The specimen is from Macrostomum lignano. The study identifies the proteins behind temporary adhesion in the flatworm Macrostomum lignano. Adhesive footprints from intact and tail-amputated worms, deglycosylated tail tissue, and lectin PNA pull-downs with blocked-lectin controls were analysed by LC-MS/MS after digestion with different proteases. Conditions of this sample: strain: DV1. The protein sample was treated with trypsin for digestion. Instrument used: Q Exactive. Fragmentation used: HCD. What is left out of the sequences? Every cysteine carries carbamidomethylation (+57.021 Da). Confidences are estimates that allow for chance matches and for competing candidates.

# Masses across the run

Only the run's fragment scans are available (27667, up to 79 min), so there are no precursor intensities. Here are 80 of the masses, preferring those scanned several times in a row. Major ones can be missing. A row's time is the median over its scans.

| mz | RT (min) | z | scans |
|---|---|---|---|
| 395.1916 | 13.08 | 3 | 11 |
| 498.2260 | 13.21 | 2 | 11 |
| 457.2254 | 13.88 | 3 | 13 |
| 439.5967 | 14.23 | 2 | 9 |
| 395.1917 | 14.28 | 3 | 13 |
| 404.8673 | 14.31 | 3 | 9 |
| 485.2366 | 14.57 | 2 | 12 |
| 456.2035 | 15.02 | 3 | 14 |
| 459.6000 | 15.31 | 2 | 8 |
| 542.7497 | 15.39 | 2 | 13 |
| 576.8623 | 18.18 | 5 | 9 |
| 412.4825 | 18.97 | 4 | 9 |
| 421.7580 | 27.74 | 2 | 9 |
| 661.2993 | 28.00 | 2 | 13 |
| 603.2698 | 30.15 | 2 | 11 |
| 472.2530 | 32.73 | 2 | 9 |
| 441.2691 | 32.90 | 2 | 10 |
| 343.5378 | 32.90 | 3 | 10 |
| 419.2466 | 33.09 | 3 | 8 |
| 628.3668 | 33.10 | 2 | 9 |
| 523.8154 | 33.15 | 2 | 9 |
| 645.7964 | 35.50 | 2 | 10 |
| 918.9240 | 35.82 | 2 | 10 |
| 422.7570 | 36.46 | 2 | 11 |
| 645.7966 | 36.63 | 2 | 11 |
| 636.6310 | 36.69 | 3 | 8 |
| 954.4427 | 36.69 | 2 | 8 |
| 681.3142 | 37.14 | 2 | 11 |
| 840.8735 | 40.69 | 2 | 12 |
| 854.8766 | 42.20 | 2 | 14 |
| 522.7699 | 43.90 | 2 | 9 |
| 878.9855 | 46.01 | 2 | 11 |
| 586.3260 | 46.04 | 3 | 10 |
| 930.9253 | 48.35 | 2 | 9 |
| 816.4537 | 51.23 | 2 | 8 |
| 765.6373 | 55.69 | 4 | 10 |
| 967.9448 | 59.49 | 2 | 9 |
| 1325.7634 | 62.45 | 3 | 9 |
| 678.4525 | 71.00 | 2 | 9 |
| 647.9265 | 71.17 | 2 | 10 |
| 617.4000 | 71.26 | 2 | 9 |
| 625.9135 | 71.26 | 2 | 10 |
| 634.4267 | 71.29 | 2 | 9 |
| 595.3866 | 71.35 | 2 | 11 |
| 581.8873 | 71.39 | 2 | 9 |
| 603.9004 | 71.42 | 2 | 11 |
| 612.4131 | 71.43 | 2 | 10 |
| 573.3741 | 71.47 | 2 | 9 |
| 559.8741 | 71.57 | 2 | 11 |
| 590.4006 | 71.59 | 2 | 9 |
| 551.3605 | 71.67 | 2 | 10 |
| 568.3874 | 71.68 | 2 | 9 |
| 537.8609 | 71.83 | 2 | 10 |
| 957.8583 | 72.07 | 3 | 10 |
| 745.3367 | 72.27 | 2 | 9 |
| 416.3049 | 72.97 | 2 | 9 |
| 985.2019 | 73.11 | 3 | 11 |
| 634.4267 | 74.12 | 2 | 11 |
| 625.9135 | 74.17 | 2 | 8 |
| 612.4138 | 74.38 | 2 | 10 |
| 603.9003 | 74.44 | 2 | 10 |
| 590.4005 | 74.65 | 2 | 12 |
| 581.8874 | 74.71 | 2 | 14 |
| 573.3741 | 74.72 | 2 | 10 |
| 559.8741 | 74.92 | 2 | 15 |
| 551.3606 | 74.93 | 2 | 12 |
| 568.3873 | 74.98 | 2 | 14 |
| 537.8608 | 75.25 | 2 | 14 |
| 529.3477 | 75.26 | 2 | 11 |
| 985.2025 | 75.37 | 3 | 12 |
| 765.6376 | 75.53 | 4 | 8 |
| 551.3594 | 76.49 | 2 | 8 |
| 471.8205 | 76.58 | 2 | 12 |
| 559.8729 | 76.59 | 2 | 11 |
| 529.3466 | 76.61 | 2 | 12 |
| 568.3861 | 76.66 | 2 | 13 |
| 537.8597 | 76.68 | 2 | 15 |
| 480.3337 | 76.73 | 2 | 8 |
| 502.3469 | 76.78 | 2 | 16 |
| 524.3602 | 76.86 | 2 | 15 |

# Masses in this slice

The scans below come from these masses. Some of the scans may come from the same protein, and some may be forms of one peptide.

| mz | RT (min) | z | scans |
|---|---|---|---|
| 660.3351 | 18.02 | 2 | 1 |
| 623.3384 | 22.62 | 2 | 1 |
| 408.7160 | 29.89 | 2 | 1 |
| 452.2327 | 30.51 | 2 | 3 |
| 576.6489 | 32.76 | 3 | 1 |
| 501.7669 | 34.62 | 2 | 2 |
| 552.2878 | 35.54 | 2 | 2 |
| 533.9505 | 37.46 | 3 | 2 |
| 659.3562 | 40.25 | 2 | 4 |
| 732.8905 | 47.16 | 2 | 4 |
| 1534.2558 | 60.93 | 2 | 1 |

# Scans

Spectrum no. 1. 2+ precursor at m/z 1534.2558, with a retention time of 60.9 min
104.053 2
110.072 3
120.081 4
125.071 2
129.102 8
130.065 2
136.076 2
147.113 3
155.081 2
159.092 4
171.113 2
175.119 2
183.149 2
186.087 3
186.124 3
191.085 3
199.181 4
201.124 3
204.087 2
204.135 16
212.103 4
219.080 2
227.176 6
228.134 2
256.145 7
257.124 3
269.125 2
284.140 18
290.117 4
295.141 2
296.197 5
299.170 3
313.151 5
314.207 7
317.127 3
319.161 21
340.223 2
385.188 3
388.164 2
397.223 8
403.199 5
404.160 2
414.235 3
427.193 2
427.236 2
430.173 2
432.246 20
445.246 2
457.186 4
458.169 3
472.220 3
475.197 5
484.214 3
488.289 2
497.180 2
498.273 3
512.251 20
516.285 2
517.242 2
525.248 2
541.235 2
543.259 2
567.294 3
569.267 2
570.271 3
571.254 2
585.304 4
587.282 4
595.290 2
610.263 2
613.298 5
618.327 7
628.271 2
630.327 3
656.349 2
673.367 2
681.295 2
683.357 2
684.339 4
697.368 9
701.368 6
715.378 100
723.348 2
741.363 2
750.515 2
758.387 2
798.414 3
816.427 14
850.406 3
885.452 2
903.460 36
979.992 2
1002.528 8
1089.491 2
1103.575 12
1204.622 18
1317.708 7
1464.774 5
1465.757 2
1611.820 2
Match: LLSMANAGPNTNGSQFFITTVSTPWLDGK (confident)
From: peptidylprolyl isomerase (A0A1I8I3L9)
Fragment ions: 147.113: y1 | 204.135: y2 | 319.161: y3 | 432.246: y4 | 618.327: y5 | 715.378: y6 | 816.427: y7 | 903.460: y8 | 1002.528: y9 | 1103.575: y10 | 1204.622: y11 | 1317.708: y12 | 1464.774: y13 | 227.176: b2 | 314.207: b3 | 445.246: b4 | 516.285: b5 | 630.327: b6 | 701.368: b7 | 758.387: b8 | 129.102: y1-H2O | 186.124: y2-H2O | 414.235: y4-H2O | 697.368: y6-H2O | 798.414: y7-H2O | 885.452: y8-H2O | 296.197: b3-H2O | 427.236: b4-H2O | 498.273: b5-H2O | 613.298: b6-NH3 | 683.357: b7-H2O | 684.339: b7-NH3 | 741.363: b8-NH3 | 199.181: a2 | 488.289: a5 | 673.367: a7 | 155.081: int(GP) | 186.087: int(AN) | 191.085: int(SM-CO) | 201.124: int(LS) | 212.103: int(PN) | 219.080: int(SM) | 256.145: int(PW-CO) | 257.124: int(ANA) | 269.125: int(GPN) | 284.140: int(PW) | 290.117: int(SMA) | 295.141: int(PNT-H2O) | 313.151: int(PNT) | 317.127: int(MAN) | 385.188: int(TPW) | 388.164: int(MANA) | 397.223: int(PWL) | 403.199: int(LSMA) | 404.160: int(SMAN) | 427.193: int(PNTN) | 472.220: int(STPW) | 484.214: int(PNTNG) | 512.251: int(PWLD) | 104.053: immonium M | 120.081: immonium F | 159.092: immonium W

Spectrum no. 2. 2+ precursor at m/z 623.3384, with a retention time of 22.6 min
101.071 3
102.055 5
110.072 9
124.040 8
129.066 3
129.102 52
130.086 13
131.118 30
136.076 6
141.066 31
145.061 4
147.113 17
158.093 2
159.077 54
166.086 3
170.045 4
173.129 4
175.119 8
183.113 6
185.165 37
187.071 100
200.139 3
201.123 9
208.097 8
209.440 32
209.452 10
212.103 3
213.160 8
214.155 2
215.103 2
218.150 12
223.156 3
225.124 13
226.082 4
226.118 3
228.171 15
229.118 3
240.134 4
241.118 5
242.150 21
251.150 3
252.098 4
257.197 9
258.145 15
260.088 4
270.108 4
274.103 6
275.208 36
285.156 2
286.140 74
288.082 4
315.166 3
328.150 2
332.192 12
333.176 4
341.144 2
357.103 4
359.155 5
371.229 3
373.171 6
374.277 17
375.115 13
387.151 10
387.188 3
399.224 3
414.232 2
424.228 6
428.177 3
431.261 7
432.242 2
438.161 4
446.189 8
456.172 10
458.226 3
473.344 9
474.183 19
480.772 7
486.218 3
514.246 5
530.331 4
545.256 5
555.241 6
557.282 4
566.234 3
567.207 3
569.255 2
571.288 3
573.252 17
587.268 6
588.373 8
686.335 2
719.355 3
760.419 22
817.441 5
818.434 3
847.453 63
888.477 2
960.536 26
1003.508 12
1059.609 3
Match: GEVISGDDVVKK (confident)
From: peptidylprolyl isomerase (A0A1I8I3L9)
Fragment ions: 147.113: y1 | 275.208: y2 | 374.277: y3 | 473.344: y4 | 588.373: y5 | 760.419: y7 | 847.453: y8 | 424.228: y8 2+ | 960.536: y9 | 480.772: y9 2+ | 1059.609: y10 | 187.071: b2 | 286.140: b3 | 399.224: b4 | 129.102: y1-H2O | 130.086: y1-NH3 | 257.197: y2-H2O | 159.077: a2 | 258.145: a3 | 371.229: a4 | 145.061: int(SG) | 173.129: int(IS-CO) | 183.113: int(IS-H2O) | 185.165: int(VI-CO) | 201.123: int(IS) | 213.160: int(VI) | 215.103: int(DV) | 228.171: int(VK) | 229.118: int(EV) | 260.088: int(SGD) | 288.082: int(GDD) | 373.171: int(ISGD) | 375.115: int(SGDD) | 387.151: int(GDDV) | 102.055: immonium E

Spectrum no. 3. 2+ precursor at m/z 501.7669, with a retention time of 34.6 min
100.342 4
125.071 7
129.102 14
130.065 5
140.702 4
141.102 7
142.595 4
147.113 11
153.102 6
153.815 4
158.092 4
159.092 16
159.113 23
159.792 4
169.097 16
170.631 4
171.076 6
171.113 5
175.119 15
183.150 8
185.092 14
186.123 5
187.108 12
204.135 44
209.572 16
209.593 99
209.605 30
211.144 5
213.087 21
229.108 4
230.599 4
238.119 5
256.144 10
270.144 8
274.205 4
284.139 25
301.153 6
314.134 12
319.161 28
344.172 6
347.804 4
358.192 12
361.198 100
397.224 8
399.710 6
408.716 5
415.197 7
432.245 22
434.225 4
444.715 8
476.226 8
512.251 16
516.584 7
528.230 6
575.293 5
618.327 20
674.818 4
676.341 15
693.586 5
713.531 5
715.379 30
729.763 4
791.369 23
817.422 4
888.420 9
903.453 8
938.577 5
Compared with scan 1, this peptide measures about 2064.98 Da lighter. Shared peaks include scan 1's y1, y2, y3, y4, y5, y6 and y8.
Match: VSTPWLDGK (confident)
From: peptidylprolyl isomerase (A0A1I8I3L9)
Fragment ions: 147.113: y1 | 204.135: y2 | 319.161: y3 | 432.245: y4 | 618.327: y5 | 715.379: y6 | 358.192: y6 2+ | 408.716: y7 2+ | 903.453: y8 | 187.108: b2 | 129.102: y1-H2O | 186.123: y2-H2O | 301.153: y3-H2O | 399.710: y7-H2O 2+ | 169.097: b2-H2O | 270.144: b3-H2O | 159.113: a2 | 397.224: int(PWL) | 415.197: int(WLD) | 512.251: int(PWLD) | 159.092: immonium W

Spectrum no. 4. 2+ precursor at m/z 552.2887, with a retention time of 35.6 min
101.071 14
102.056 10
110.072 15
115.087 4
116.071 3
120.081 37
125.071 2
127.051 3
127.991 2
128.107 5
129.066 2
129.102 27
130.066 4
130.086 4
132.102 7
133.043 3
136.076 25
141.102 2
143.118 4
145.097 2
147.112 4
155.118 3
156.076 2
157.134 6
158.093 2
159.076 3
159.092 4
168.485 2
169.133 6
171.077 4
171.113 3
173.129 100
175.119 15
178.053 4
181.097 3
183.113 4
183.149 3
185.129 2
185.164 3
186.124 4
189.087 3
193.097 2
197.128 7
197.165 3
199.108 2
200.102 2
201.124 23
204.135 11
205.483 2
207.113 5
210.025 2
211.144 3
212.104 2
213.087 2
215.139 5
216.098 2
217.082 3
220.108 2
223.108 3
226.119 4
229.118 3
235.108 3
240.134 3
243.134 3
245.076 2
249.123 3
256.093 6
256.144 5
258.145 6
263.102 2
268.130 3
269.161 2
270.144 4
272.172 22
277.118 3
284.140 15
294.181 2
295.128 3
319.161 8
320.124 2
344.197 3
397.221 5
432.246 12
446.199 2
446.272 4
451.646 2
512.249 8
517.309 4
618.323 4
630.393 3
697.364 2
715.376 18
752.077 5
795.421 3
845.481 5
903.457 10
Against scan 3, this peptide measures about 101.04 Da heavier. Recurring here: that scan's y1, y2, y3, y4, y5, y6 and y8.
Match: TVSTPWLDGK (confident)
From: peptidylprolyl isomerase (A0A1I8I3L9)
Fragment ions: 147.112: y1 | 204.135: y2 | 319.161: y3 | 432.246: y4 | 618.323: y5 | 715.376: y6 | 903.457: y8 | 201.124: b2 | 129.102: y1-H2O | 130.086: y1-NH3 | 186.124: y2-H2O | 697.364: y6-H2O | 183.113: b2-H2O | 270.144: b3-H2O | 173.129: a2 | 397.221: int(PWL) | 512.249: int(PWLD) | 159.092: immonium W

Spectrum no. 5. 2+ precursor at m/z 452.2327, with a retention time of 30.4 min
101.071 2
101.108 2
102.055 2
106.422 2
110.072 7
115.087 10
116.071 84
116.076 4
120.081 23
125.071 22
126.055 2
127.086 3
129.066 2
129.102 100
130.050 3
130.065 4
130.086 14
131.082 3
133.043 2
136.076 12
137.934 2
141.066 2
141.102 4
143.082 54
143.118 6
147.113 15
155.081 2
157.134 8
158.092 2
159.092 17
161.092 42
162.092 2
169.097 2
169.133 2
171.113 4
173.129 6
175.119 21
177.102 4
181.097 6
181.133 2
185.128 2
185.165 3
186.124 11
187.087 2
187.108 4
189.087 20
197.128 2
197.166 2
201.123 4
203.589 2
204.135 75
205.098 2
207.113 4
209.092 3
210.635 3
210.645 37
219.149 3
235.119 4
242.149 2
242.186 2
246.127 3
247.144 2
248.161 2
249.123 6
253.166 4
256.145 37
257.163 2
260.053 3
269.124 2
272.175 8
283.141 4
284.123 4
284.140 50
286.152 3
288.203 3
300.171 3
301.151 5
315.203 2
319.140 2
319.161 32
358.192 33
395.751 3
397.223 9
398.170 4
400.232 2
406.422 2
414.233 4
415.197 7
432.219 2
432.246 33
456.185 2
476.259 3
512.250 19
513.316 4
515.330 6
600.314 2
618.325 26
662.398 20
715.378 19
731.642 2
Compared with scan 3, this peptide measures about 99.07 Da lighter. The peaks in common include scan 3's y1, y2, y3, y4, y5, y6 and y6 2+.
Match: STPWLDGK (confident)
From: peptidylprolyl isomerase (A0A1I8I3L9)
Fragment ions: 147.113: y1 | 204.135: y2 | 319.161: y3 | 432.246: y4 | 618.325: y5 | 715.378: y6 | 358.192: y6 2+ | 189.087: b2 | 129.102: y1-H2O | 130.086: y1-NH3 | 186.124: y2-H2O | 187.108: y2-NH3 | 301.151: y3-H2O | 414.233: y4-H2O | 600.314: y5-H2O | 161.092: a2 | 397.223: int(PWL) | 415.197: int(WLD) | 512.250: int(PWLD) | 101.108: immonium K | 159.092: immonium W

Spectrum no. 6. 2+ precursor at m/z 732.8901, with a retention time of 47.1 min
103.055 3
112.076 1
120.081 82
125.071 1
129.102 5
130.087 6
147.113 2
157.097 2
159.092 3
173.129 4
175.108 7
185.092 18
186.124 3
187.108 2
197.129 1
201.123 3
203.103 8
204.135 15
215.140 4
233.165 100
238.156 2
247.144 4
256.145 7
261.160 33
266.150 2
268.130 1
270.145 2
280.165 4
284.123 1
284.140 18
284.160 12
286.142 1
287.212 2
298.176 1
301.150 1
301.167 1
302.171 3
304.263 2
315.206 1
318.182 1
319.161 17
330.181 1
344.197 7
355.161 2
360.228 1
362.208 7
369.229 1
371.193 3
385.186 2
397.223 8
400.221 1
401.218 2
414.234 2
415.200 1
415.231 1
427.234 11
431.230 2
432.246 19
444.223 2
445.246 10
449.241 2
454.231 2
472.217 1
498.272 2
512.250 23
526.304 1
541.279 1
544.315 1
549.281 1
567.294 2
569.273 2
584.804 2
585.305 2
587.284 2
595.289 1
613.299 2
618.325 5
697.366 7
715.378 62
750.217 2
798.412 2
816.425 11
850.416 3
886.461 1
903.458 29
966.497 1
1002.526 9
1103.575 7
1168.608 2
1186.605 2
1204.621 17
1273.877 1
Against scan 4, the neutral mass is about 361.20 Da heavier. Recurring here: that scan's y1, y2, y3, y4, y5, y6 and y8.
Match: FITTVSTPWLDGK (confident)
From: peptidylprolyl isomerase (A0A1I8I3L9)
Fragment ions: 147.113: y1 | 204.135: y2 | 319.161: y3 | 432.246: y4 | 618.325: y5 | 715.378: y6 | 816.425: y7 | 903.458: y8 | 1002.526: y9 | 1103.575: y10 | 1204.621: y11 | 261.160: b2 | 362.208: b3 | 129.102: y1-H2O | 130.087: y1-NH3 | 186.124: y2-H2O | 187.108: y2-NH3 | 301.150: y3-H2O | 414.234: y4-H2O | 697.366: y6-H2O | 798.412: y7-H2O | 1186.605: y11-H2O | 344.197: b3-H2O | 445.246: b4-H2O | 544.315: b5-H2O | 233.165: a2 | 173.129: int(TV-CO) | 175.108: int(TT-CO) | 185.092: int(TT-H2O) | 197.129: int(IT-H2O) | 201.123: int(TV) | 203.103: int(TT) | 215.140: int(IT) | 256.145: int(PW-CO) | 268.130: int(STP-H2O) | 284.140: int(PW) | 284.160: int(TTV-H2O) | 286.142: int(STP) | 302.171: int(TTV) | 385.186: int(TPW) | 397.223: int(PWL) | 415.200: int(WLD) | 472.217: int(STPW) | 498.272: int(TPWL) | 512.250: int(PWLD) | 569.273: int(PWLDG) | 120.081: immonium F | 159.092: immonium W

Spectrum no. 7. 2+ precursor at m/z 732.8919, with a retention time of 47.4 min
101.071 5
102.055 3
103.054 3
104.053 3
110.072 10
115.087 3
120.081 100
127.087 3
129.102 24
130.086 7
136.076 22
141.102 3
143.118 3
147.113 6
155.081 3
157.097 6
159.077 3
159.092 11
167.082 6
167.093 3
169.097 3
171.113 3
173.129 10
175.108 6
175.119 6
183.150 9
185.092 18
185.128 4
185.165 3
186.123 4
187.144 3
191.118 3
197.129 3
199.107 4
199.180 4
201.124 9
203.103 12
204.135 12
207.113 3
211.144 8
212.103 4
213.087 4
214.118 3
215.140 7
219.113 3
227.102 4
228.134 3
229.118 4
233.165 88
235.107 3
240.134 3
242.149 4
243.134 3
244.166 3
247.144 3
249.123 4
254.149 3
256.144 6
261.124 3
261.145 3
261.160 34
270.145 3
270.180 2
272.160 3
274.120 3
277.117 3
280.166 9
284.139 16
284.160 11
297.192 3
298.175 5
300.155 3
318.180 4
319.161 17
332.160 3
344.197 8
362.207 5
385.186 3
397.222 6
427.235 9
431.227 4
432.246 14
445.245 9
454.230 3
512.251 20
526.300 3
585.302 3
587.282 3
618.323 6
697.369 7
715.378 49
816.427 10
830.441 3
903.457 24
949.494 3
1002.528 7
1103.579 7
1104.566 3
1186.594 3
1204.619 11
The same precursor as scan 6 and at about the same time. Shared peaks include that scan's y4, y5, y6, y7, y8, y9, y10 and y11.
Match: FITTVSTPWLDGK (confident)
From: peptidylprolyl isomerase (A0A1I8I3L9)
Fragment ions: 147.113: y1 | 204.135: y2 | 319.161: y3 | 432.246: y4 | 618.323: y5 | 715.378: y6 | 816.427: y7 | 903.457: y8 | 1002.528: y9 | 1103.579: y10 | 1204.619: y11 | 261.160: b2 | 362.207: b3 | 129.102: y1-H2O | 130.086: y1-NH3 | 186.123: y2-H2O | 697.369: y6-H2O | 344.197: b3-H2O | 445.245: b4-H2O | 233.165: a2 | 171.113: int(TP-CO) | 173.129: int(TV-CO) | 175.108: int(TT-CO) | 185.092: int(TT-H2O) | 187.144: int(IT-CO) | 197.129: int(IT-H2O) | 199.107: int(TP) | 201.124: int(TV) | 203.103: int(TT) | 215.140: int(IT) | 229.118: int(LD) | 256.144: int(PW-CO) | 284.139: int(PW) | 385.186: int(TPW) | 397.222: int(PWL) | 512.251: int(PWLD) | 120.081: immonium F | 159.092: immonium W

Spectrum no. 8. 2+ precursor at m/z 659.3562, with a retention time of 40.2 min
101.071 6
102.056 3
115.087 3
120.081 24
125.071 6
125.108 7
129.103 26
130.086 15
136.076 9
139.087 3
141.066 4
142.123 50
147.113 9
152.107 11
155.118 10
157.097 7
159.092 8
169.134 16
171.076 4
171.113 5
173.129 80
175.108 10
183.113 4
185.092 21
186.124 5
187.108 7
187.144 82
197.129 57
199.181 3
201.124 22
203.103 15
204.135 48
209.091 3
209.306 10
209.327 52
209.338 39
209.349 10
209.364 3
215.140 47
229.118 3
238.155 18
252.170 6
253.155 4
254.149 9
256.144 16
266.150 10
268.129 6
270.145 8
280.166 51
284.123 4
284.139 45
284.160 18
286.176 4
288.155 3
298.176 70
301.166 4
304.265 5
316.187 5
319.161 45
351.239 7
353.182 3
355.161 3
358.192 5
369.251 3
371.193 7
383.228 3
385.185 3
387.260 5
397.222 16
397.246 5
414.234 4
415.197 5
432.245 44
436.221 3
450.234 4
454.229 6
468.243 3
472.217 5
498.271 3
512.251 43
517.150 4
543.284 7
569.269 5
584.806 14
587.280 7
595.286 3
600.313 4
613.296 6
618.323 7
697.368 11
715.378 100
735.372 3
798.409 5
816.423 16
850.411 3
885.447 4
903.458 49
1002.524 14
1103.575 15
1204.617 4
Against scan 6, this peptide measures about 147.07 Da lighter. Shared peaks include scan 6's y4, y5, y6, y7, y8, y9, y10 and y11. Moved by the same mass: that scan's b3 to 215.140 (b2 here).
Match: ITTVSTPWLDGK (confident)
From: peptidylprolyl isomerase (A0A1I8I3L9)
Fragment ions: 147.113: y1 | 204.135: y2 | 319.161: y3 | 432.245: y4 | 618.323: y5 | 715.378: y6 | 358.192: y6 2+ | 816.423: y7 | 903.458: y8 | 1002.524: y9 | 1103.575: y10 | 1204.617: y11 | 215.140: b2 | 316.187: b3 | 129.103: y1-H2O | 130.086: y1-NH3 | 186.124: y2-H2O | 187.108: y2-NH3 | 414.234: y4-H2O | 600.313: y5-H2O | 697.368: y6-H2O | 798.409: y7-H2O | 885.447: y8-H2O | 543.284: y10-H2O 2+ | 197.129: b2-H2O | 298.176: b3-H2O | 397.246: b4-H2O | 187.144: a2 | 173.129: int(TV-CO) | 175.108: int(TT-CO) | 183.113: int(TV-H2O) | 185.092: int(TT-H2O) | 201.124: int(TV) | 203.103: int(TT) | 229.118: int(LD) | 256.144: int(PW-CO) | 270.145: int(TVS-H2O) | 284.139: int(PW) | 288.155: int(TVS) | 385.185: int(TPW) | 397.222: int(PWL) | 415.197: int(WLD) | 472.217: int(STPW) | 498.271: int(TPWL) | 512.251: int(PWLD) | 569.269: int(PWLDG) | 159.092: immonium W

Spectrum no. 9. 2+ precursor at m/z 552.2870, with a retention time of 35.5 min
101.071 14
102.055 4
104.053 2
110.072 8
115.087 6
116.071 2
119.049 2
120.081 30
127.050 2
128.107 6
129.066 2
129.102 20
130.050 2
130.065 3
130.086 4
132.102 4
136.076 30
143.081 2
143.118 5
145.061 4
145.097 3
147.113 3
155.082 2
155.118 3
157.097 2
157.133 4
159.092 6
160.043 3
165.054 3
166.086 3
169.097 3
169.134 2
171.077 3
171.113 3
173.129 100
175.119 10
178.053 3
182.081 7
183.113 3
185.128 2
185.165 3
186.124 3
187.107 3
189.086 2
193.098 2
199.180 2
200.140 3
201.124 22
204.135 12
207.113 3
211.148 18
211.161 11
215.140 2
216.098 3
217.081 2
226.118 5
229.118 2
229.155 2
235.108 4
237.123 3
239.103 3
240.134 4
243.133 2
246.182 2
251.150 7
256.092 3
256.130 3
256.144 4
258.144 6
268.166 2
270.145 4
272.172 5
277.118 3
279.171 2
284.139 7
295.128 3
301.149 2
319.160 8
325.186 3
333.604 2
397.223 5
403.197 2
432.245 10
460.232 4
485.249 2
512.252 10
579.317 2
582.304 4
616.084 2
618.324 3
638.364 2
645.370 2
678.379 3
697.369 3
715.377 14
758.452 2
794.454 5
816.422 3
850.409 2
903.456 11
The same precursor as scan 4 and at about the same time. Shared peaks include scan 4's b2, y1, y2, y3, y4, y5, y6 and y8.
Match: TVSTPWLDGK (fairly confident)
From: peptidylprolyl isomerase (A0A1I8I3L9)
Fragment ions: 147.113: y1 | 204.135: y2 | 319.160: y3 | 432.245: y4 | 618.324: y5 | 715.377: y6 | 816.422: y7 | 903.456: y8 | 201.124: b2 | 129.102: y1-H2O | 130.086: y1-NH3 | 186.124: y2-H2O | 187.107: y2-NH3 | 301.149: y3-H2O | 697.369: y6-H2O | 183.113: b2-H2O | 270.145: b3-H2O | 173.129: a2 | 397.223: int(PWL) | 512.252: int(PWLD) | 159.092: immonium W

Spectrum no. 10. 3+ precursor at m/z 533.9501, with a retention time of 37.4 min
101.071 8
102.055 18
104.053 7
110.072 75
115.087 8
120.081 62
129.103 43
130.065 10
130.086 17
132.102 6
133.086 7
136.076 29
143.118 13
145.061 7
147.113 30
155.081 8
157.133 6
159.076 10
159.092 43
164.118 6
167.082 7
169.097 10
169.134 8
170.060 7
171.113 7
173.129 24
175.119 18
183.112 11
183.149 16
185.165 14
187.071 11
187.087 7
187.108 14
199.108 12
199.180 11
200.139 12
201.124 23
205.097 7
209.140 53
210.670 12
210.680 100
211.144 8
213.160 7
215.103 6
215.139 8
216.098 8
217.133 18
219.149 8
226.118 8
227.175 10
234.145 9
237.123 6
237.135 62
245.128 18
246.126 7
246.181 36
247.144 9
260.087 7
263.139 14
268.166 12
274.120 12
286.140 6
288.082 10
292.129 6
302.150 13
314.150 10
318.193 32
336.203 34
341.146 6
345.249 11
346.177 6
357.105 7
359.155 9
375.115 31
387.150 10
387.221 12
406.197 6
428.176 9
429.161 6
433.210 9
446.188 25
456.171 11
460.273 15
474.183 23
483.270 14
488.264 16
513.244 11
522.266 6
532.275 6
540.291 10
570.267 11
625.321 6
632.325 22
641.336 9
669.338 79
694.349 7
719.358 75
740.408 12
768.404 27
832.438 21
Match: HVVFGEVISGDDVVK (confident)
From: peptidylprolyl isomerase (A0A1I8I3L9)
Fragment ions: 147.113: y1 | 246.181: y2 | 345.249: y3 | 173.129: y3 2+ | 460.273: y4 | 632.325: y6 | 719.358: y7 | 832.438: y8 | 488.264: y14 3+ | 237.135: b2 | 336.203: b3 | 483.270: b4 | 540.291: b5 | 669.338: b6 | 768.404: b7 | 129.103: y1-H2O | 130.086: y1-NH3 | 522.266: y10-NH3 2+ | 318.193: b3-H2O | 209.140: a2 | 641.336: a6 | 740.408: a7 | 145.061: int(SG) | 159.076: int(GE-CO) | 183.112: int(IS-H2O) | 185.165: int(VI-CO) | 187.071: int(GE) | 187.108: int(DV-CO) | 201.124: int(IS) | 205.097: int(FG) | 213.160: int(VI) | 215.103: int(DV) | 219.149: int(VF-CO) | 247.144: int(VF) | 260.087: int(SGD) | 286.140: int(GEV) | 288.082: int(GDD) | 375.115: int(SGDD) | 387.150: int(GDDV) | 433.210: int(VFGE) | 102.055: immonium E | 110.072: immonium H | 120.081: immonium F

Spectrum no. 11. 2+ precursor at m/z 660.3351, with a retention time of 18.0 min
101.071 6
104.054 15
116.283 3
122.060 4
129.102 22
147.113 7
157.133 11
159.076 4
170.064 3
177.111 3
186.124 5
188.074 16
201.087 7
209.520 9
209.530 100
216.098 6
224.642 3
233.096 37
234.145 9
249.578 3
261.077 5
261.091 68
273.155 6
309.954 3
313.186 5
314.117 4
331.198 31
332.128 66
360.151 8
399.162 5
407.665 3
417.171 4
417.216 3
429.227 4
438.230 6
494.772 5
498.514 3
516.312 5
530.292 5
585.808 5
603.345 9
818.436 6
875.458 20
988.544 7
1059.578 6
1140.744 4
Match: MEALGSQSGKPSK (confident)
From: peptidylprolyl isomerase (A0A1I8I3L9)
Fragment ions: 147.113: y1 | 234.145: y2 | 331.198: y3 | 516.312: y5 | 603.345: y6 | 818.436: y8 | 875.458: y9 | 438.230: y9 2+ | 988.544: y10 | 494.772: y10 2+ | 1059.578: y11 | 530.292: y11 2+ | 261.091: b2 | 332.128: b3 | 129.102: y1-H2O | 313.186: y3-H2O | 429.227: y9-H2O 2+ | 585.808: y12-H2O 2+ | 314.117: b3-H2O | 233.096: a2 | 186.124: int(GK) | 201.087: int(EA) | 216.098: int(SQ) | 273.155: int(SGK) | 360.151: int(GSQS) | 101.071: immonium Q | 104.054: immonium M

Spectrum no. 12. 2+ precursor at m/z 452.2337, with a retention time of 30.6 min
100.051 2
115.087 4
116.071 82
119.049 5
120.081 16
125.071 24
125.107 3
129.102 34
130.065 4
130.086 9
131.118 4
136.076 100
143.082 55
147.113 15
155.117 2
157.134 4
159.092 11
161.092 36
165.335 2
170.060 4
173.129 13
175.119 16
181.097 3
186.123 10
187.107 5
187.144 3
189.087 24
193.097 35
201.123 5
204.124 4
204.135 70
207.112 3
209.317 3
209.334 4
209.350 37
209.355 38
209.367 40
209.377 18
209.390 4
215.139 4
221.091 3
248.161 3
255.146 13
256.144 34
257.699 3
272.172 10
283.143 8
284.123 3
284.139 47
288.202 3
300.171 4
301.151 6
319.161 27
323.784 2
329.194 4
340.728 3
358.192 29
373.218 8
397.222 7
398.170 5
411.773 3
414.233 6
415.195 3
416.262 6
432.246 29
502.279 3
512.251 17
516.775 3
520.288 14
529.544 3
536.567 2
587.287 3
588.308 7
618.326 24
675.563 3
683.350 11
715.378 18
The same precursor as scan 5 and at about the same time. Recurring here: that scan's b2, y1, y2, y3, y4, y5, y6 and y6 2+.
Match: STPWLDGK (confident)
From: peptidylprolyl isomerase (A0A1I8I3L9)
Fragment ions: 147.113: y1 | 204.135: y2 | 319.161: y3 | 432.246: y4 | 618.326: y5 | 715.378: y6 | 358.192: y6 2+ | 189.087: b2 | 129.102: y1-H2O | 130.086: y1-NH3 | 186.123: y2-H2O | 187.107: y2-NH3 | 301.151: y3-H2O | 414.233: y4-H2O | 161.092: a2 | 397.222: int(PWL) | 415.195: int(WLD) | 512.251: int(PWLD) | 159.092: immonium W

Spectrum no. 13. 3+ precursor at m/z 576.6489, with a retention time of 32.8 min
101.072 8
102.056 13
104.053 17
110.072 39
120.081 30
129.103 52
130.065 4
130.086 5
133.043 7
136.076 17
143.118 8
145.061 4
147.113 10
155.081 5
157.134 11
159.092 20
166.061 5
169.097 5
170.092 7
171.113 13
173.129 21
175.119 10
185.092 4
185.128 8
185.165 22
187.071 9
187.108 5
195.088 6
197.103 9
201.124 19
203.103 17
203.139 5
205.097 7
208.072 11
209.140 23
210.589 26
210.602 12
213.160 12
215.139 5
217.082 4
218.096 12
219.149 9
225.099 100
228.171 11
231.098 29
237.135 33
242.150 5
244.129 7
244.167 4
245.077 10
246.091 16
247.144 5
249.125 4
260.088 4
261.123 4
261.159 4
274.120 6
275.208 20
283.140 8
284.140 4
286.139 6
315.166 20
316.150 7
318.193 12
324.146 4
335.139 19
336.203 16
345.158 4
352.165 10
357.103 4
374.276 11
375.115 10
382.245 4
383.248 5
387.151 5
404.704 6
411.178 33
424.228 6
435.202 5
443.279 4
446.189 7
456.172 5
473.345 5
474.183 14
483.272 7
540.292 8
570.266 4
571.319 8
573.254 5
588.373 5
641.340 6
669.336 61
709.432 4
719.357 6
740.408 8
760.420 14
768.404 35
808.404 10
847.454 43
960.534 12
Compared with scan 10, this peptide measures about 128.10 Da heavier. Shared peaks include that scan's b2, b3, b4, b5, b6, b7 and y1. Shifted by that mass: that scan's y2 to 374.276 (y3 here), y3 to 473.345 (y4 here), y4 to 588.373 (y5 here), y6 to 760.420 (y7 here), y7 to 847.454 (y8 here).
Match: HVVFGEVISGDDVVKK (confident)
From: peptidylprolyl isomerase (A0A1I8I3L9)
Fragment ions: 147.113: y1 | 275.208: y2 | 374.276: y3 | 473.345: y4 | 588.373: y5 | 760.420: y7 | 847.454: y8 | 424.228: y8 2+ | 960.534: y9 | 237.135: b2 | 336.203: b3 | 483.272: b4 | 540.292: b5 | 669.336: b6 | 768.404: b7 | 129.103: y1-H2O | 130.086: y1-NH3 | 318.193: b3-H2O | 209.140: a2 | 641.340: a6 | 740.408: a7 | 260.088: int(SGD) | 286.139: int(GEV) | 375.115: int(SGDD) | 387.151: int(GDDV) | 102.056: immonium E | 110.072: immonium H | 120.081: immonium F

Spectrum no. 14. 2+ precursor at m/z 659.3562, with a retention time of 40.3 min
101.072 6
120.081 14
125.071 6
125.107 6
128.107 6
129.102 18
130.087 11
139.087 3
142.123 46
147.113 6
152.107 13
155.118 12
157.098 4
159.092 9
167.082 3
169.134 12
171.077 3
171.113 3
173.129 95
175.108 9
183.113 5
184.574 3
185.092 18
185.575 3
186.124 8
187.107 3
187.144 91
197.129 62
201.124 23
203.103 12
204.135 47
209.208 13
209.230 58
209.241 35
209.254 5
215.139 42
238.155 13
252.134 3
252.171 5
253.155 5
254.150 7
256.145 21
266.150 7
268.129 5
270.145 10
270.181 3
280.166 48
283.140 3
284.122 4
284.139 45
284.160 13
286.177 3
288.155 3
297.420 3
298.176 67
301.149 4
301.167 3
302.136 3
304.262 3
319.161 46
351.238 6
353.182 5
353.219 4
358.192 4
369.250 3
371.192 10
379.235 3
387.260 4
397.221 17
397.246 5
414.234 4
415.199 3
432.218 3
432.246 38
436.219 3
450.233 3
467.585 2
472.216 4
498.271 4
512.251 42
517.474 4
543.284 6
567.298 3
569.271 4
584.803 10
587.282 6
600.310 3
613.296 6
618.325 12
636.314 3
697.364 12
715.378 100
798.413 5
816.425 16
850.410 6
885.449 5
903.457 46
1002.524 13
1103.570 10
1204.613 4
Same precursor as scan 8 and at about the same time. The peaks in common include that scan's y5, y6, y6 2+, y7, y8, y9, y10 and y11.
Match: ITTVSTPWLDGK (confident)
From: peptidylprolyl isomerase (A0A1I8I3L9)
Fragment ions: 147.113: y1 | 204.135: y2 | 319.161: y3 | 432.246: y4 | 618.325: y5 | 715.378: y6 | 358.192: y6 2+ | 816.425: y7 | 903.457: y8 | 1002.524: y9 | 1103.570: y10 | 1204.613: y11 | 215.139: b2 | 129.102: y1-H2O | 130.087: y1-NH3 | 186.124: y2-H2O | 187.107: y2-NH3 | 301.149: y3-H2O | 302.136: y3-NH3 | 414.234: y4-H2O | 600.310: y5-H2O | 697.364: y6-H2O | 798.413: y7-H2O | 885.449: y8-H2O | 543.284: y10-H2O 2+ | 197.129: b2-H2O | 298.176: b3-H2O | 397.246: b4-H2O | 187.144: a2 | 173.129: int(TV-CO) | 175.108: int(TT-CO) | 183.113: int(TV-H2O) | 185.092: int(TT-H2O) | 201.124: int(TV) | 203.103: int(TT) | 256.145: int(PW-CO) | 270.145: int(TVS-H2O) | 284.139: int(PW) | 288.155: int(TVS) | 397.221: int(PWL) | 415.199: int(WLD) | 472.216: int(STPW) | 498.271: int(TPWL) | 512.251: int(PWLD) | 569.271: int(PWLDG) | 159.092: immonium W

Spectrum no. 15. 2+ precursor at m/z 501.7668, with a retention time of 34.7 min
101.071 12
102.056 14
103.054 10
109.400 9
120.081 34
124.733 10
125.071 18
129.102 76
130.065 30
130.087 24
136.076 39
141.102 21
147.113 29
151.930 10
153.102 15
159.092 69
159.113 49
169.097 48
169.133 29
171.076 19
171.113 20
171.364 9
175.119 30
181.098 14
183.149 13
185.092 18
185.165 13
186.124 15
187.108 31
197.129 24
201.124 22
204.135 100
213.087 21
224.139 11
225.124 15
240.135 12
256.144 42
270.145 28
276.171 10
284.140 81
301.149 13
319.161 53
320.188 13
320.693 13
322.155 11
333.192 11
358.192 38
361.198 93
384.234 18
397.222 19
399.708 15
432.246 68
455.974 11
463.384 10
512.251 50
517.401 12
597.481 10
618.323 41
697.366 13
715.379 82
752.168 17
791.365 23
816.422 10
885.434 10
Same precursor as scan 3 and at about the same time. The peaks in common include that scan's b2, y1, y2, y3, y4, y5, y6 and y6 2+.
Match: VSTPWLDGK (confident)
From: peptidylprolyl isomerase (A0A1I8I3L9)
Fragment ions: 147.113: y1 | 204.135: y2 | 319.161: y3 | 432.246: y4 | 618.323: y5 | 715.379: y6 | 358.192: y6 2+ | 816.422: y7 | 187.108: b2 | 129.102: y1-H2O | 130.087: y1-NH3 | 186.124: y2-H2O | 301.149: y3-H2O | 697.366: y6-H2O | 399.708: y7-H2O 2+ | 169.097: b2-H2O | 270.145: b3-H2O | 159.113: a2 | 256.144: int(PW-CO) | 284.140: int(PW) | 397.222: int(PWL) | 512.251: int(PWLD) | 159.092: immonium W

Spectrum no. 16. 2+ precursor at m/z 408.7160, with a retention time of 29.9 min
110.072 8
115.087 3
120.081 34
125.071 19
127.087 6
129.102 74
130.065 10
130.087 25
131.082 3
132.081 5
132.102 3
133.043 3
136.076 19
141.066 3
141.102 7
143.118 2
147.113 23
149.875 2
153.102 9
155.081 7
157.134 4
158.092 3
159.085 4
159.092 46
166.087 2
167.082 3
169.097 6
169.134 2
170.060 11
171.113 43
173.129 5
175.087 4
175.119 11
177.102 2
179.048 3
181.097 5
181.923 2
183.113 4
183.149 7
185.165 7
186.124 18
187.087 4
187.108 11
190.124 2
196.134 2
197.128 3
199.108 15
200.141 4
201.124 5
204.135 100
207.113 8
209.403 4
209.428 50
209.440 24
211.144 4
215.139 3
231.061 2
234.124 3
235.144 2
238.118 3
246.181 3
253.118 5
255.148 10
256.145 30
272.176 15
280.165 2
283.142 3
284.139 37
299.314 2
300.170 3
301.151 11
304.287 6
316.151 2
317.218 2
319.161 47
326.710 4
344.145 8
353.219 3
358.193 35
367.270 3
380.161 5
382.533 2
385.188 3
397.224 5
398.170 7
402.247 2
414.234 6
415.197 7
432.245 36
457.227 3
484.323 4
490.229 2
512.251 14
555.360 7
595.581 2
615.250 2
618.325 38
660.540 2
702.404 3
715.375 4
Against scan 5, this peptide measures about 87.03 Da lighter. The peaks in common include that scan's y1, y2, y3, y4, y5, y6 and y6 2+.
Match: TPWLDGK (confident)
From: peptidylprolyl isomerase (A0A1I8I3L9)
Fragment ions: 147.113: y1 | 204.135: y2 | 319.161: y3 | 432.245: y4 | 618.325: y5 | 715.375: y6 | 358.193: y6 2+ | 199.108: b2 | 385.188: b3 | 129.102: y1-H2O | 130.087: y1-NH3 | 186.124: y2-H2O | 187.108: y2-NH3 | 301.151: y3-H2O | 414.234: y4-H2O | 181.097: b2-H2O | 171.113: a2 | 256.145: int(PW-CO) | 272.176: int(WL-CO) | 284.139: int(PW) | 300.170: int(WL) | 397.224: int(PWL) | 415.197: int(WLD) | 512.251: int(PWLD) | 159.092: immonium W

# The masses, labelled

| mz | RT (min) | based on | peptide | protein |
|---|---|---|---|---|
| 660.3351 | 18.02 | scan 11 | MEALGSQSGKPSK | peptidylprolyl isomerase (A0A1I8I3L9) |
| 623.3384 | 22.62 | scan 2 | GEVISGDDVVKK | peptidylprolyl isomerase (A0A1I8I3L9) |
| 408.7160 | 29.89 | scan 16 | TPWLDGK | peptidylprolyl isomerase (A0A1I8I3L9) |
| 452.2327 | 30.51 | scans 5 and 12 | STPWLDGK | peptidylprolyl isomerase (A0A1I8I3L9) |
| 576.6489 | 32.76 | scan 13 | HVVFGEVISGDDVVKK | peptidylprolyl isomerase (A0A1I8I3L9) |
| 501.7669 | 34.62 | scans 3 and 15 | VSTPWLDGK | peptidylprolyl isomerase (A0A1I8I3L9) |
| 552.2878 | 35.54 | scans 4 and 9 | TVSTPWLDGK | peptidylprolyl isomerase (A0A1I8I3L9) |
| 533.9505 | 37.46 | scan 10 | HVVFGEVISGDDVVK | peptidylprolyl isomerase (A0A1I8I3L9) |
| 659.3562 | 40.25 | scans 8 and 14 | ITTVSTPWLDGK | peptidylprolyl isomerase (A0A1I8I3L9) |
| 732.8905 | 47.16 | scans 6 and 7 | FITTVSTPWLDGK | peptidylprolyl isomerase (A0A1I8I3L9) |
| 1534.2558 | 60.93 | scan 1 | LLSMANAGPNTNGSQFFITTVSTPWLDGK | peptidylprolyl isomerase (A0A1I8I3L9) |

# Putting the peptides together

- Scans 1, 2, 3, 4, 5, 6, 7, 8, 9, 10, 11, 12, 13, 14, 15 and 16: 11 peptides of peptidylprolyl isomerase (A0A1I8I3L9). These scans cover residues 102-159 of its 330 residues.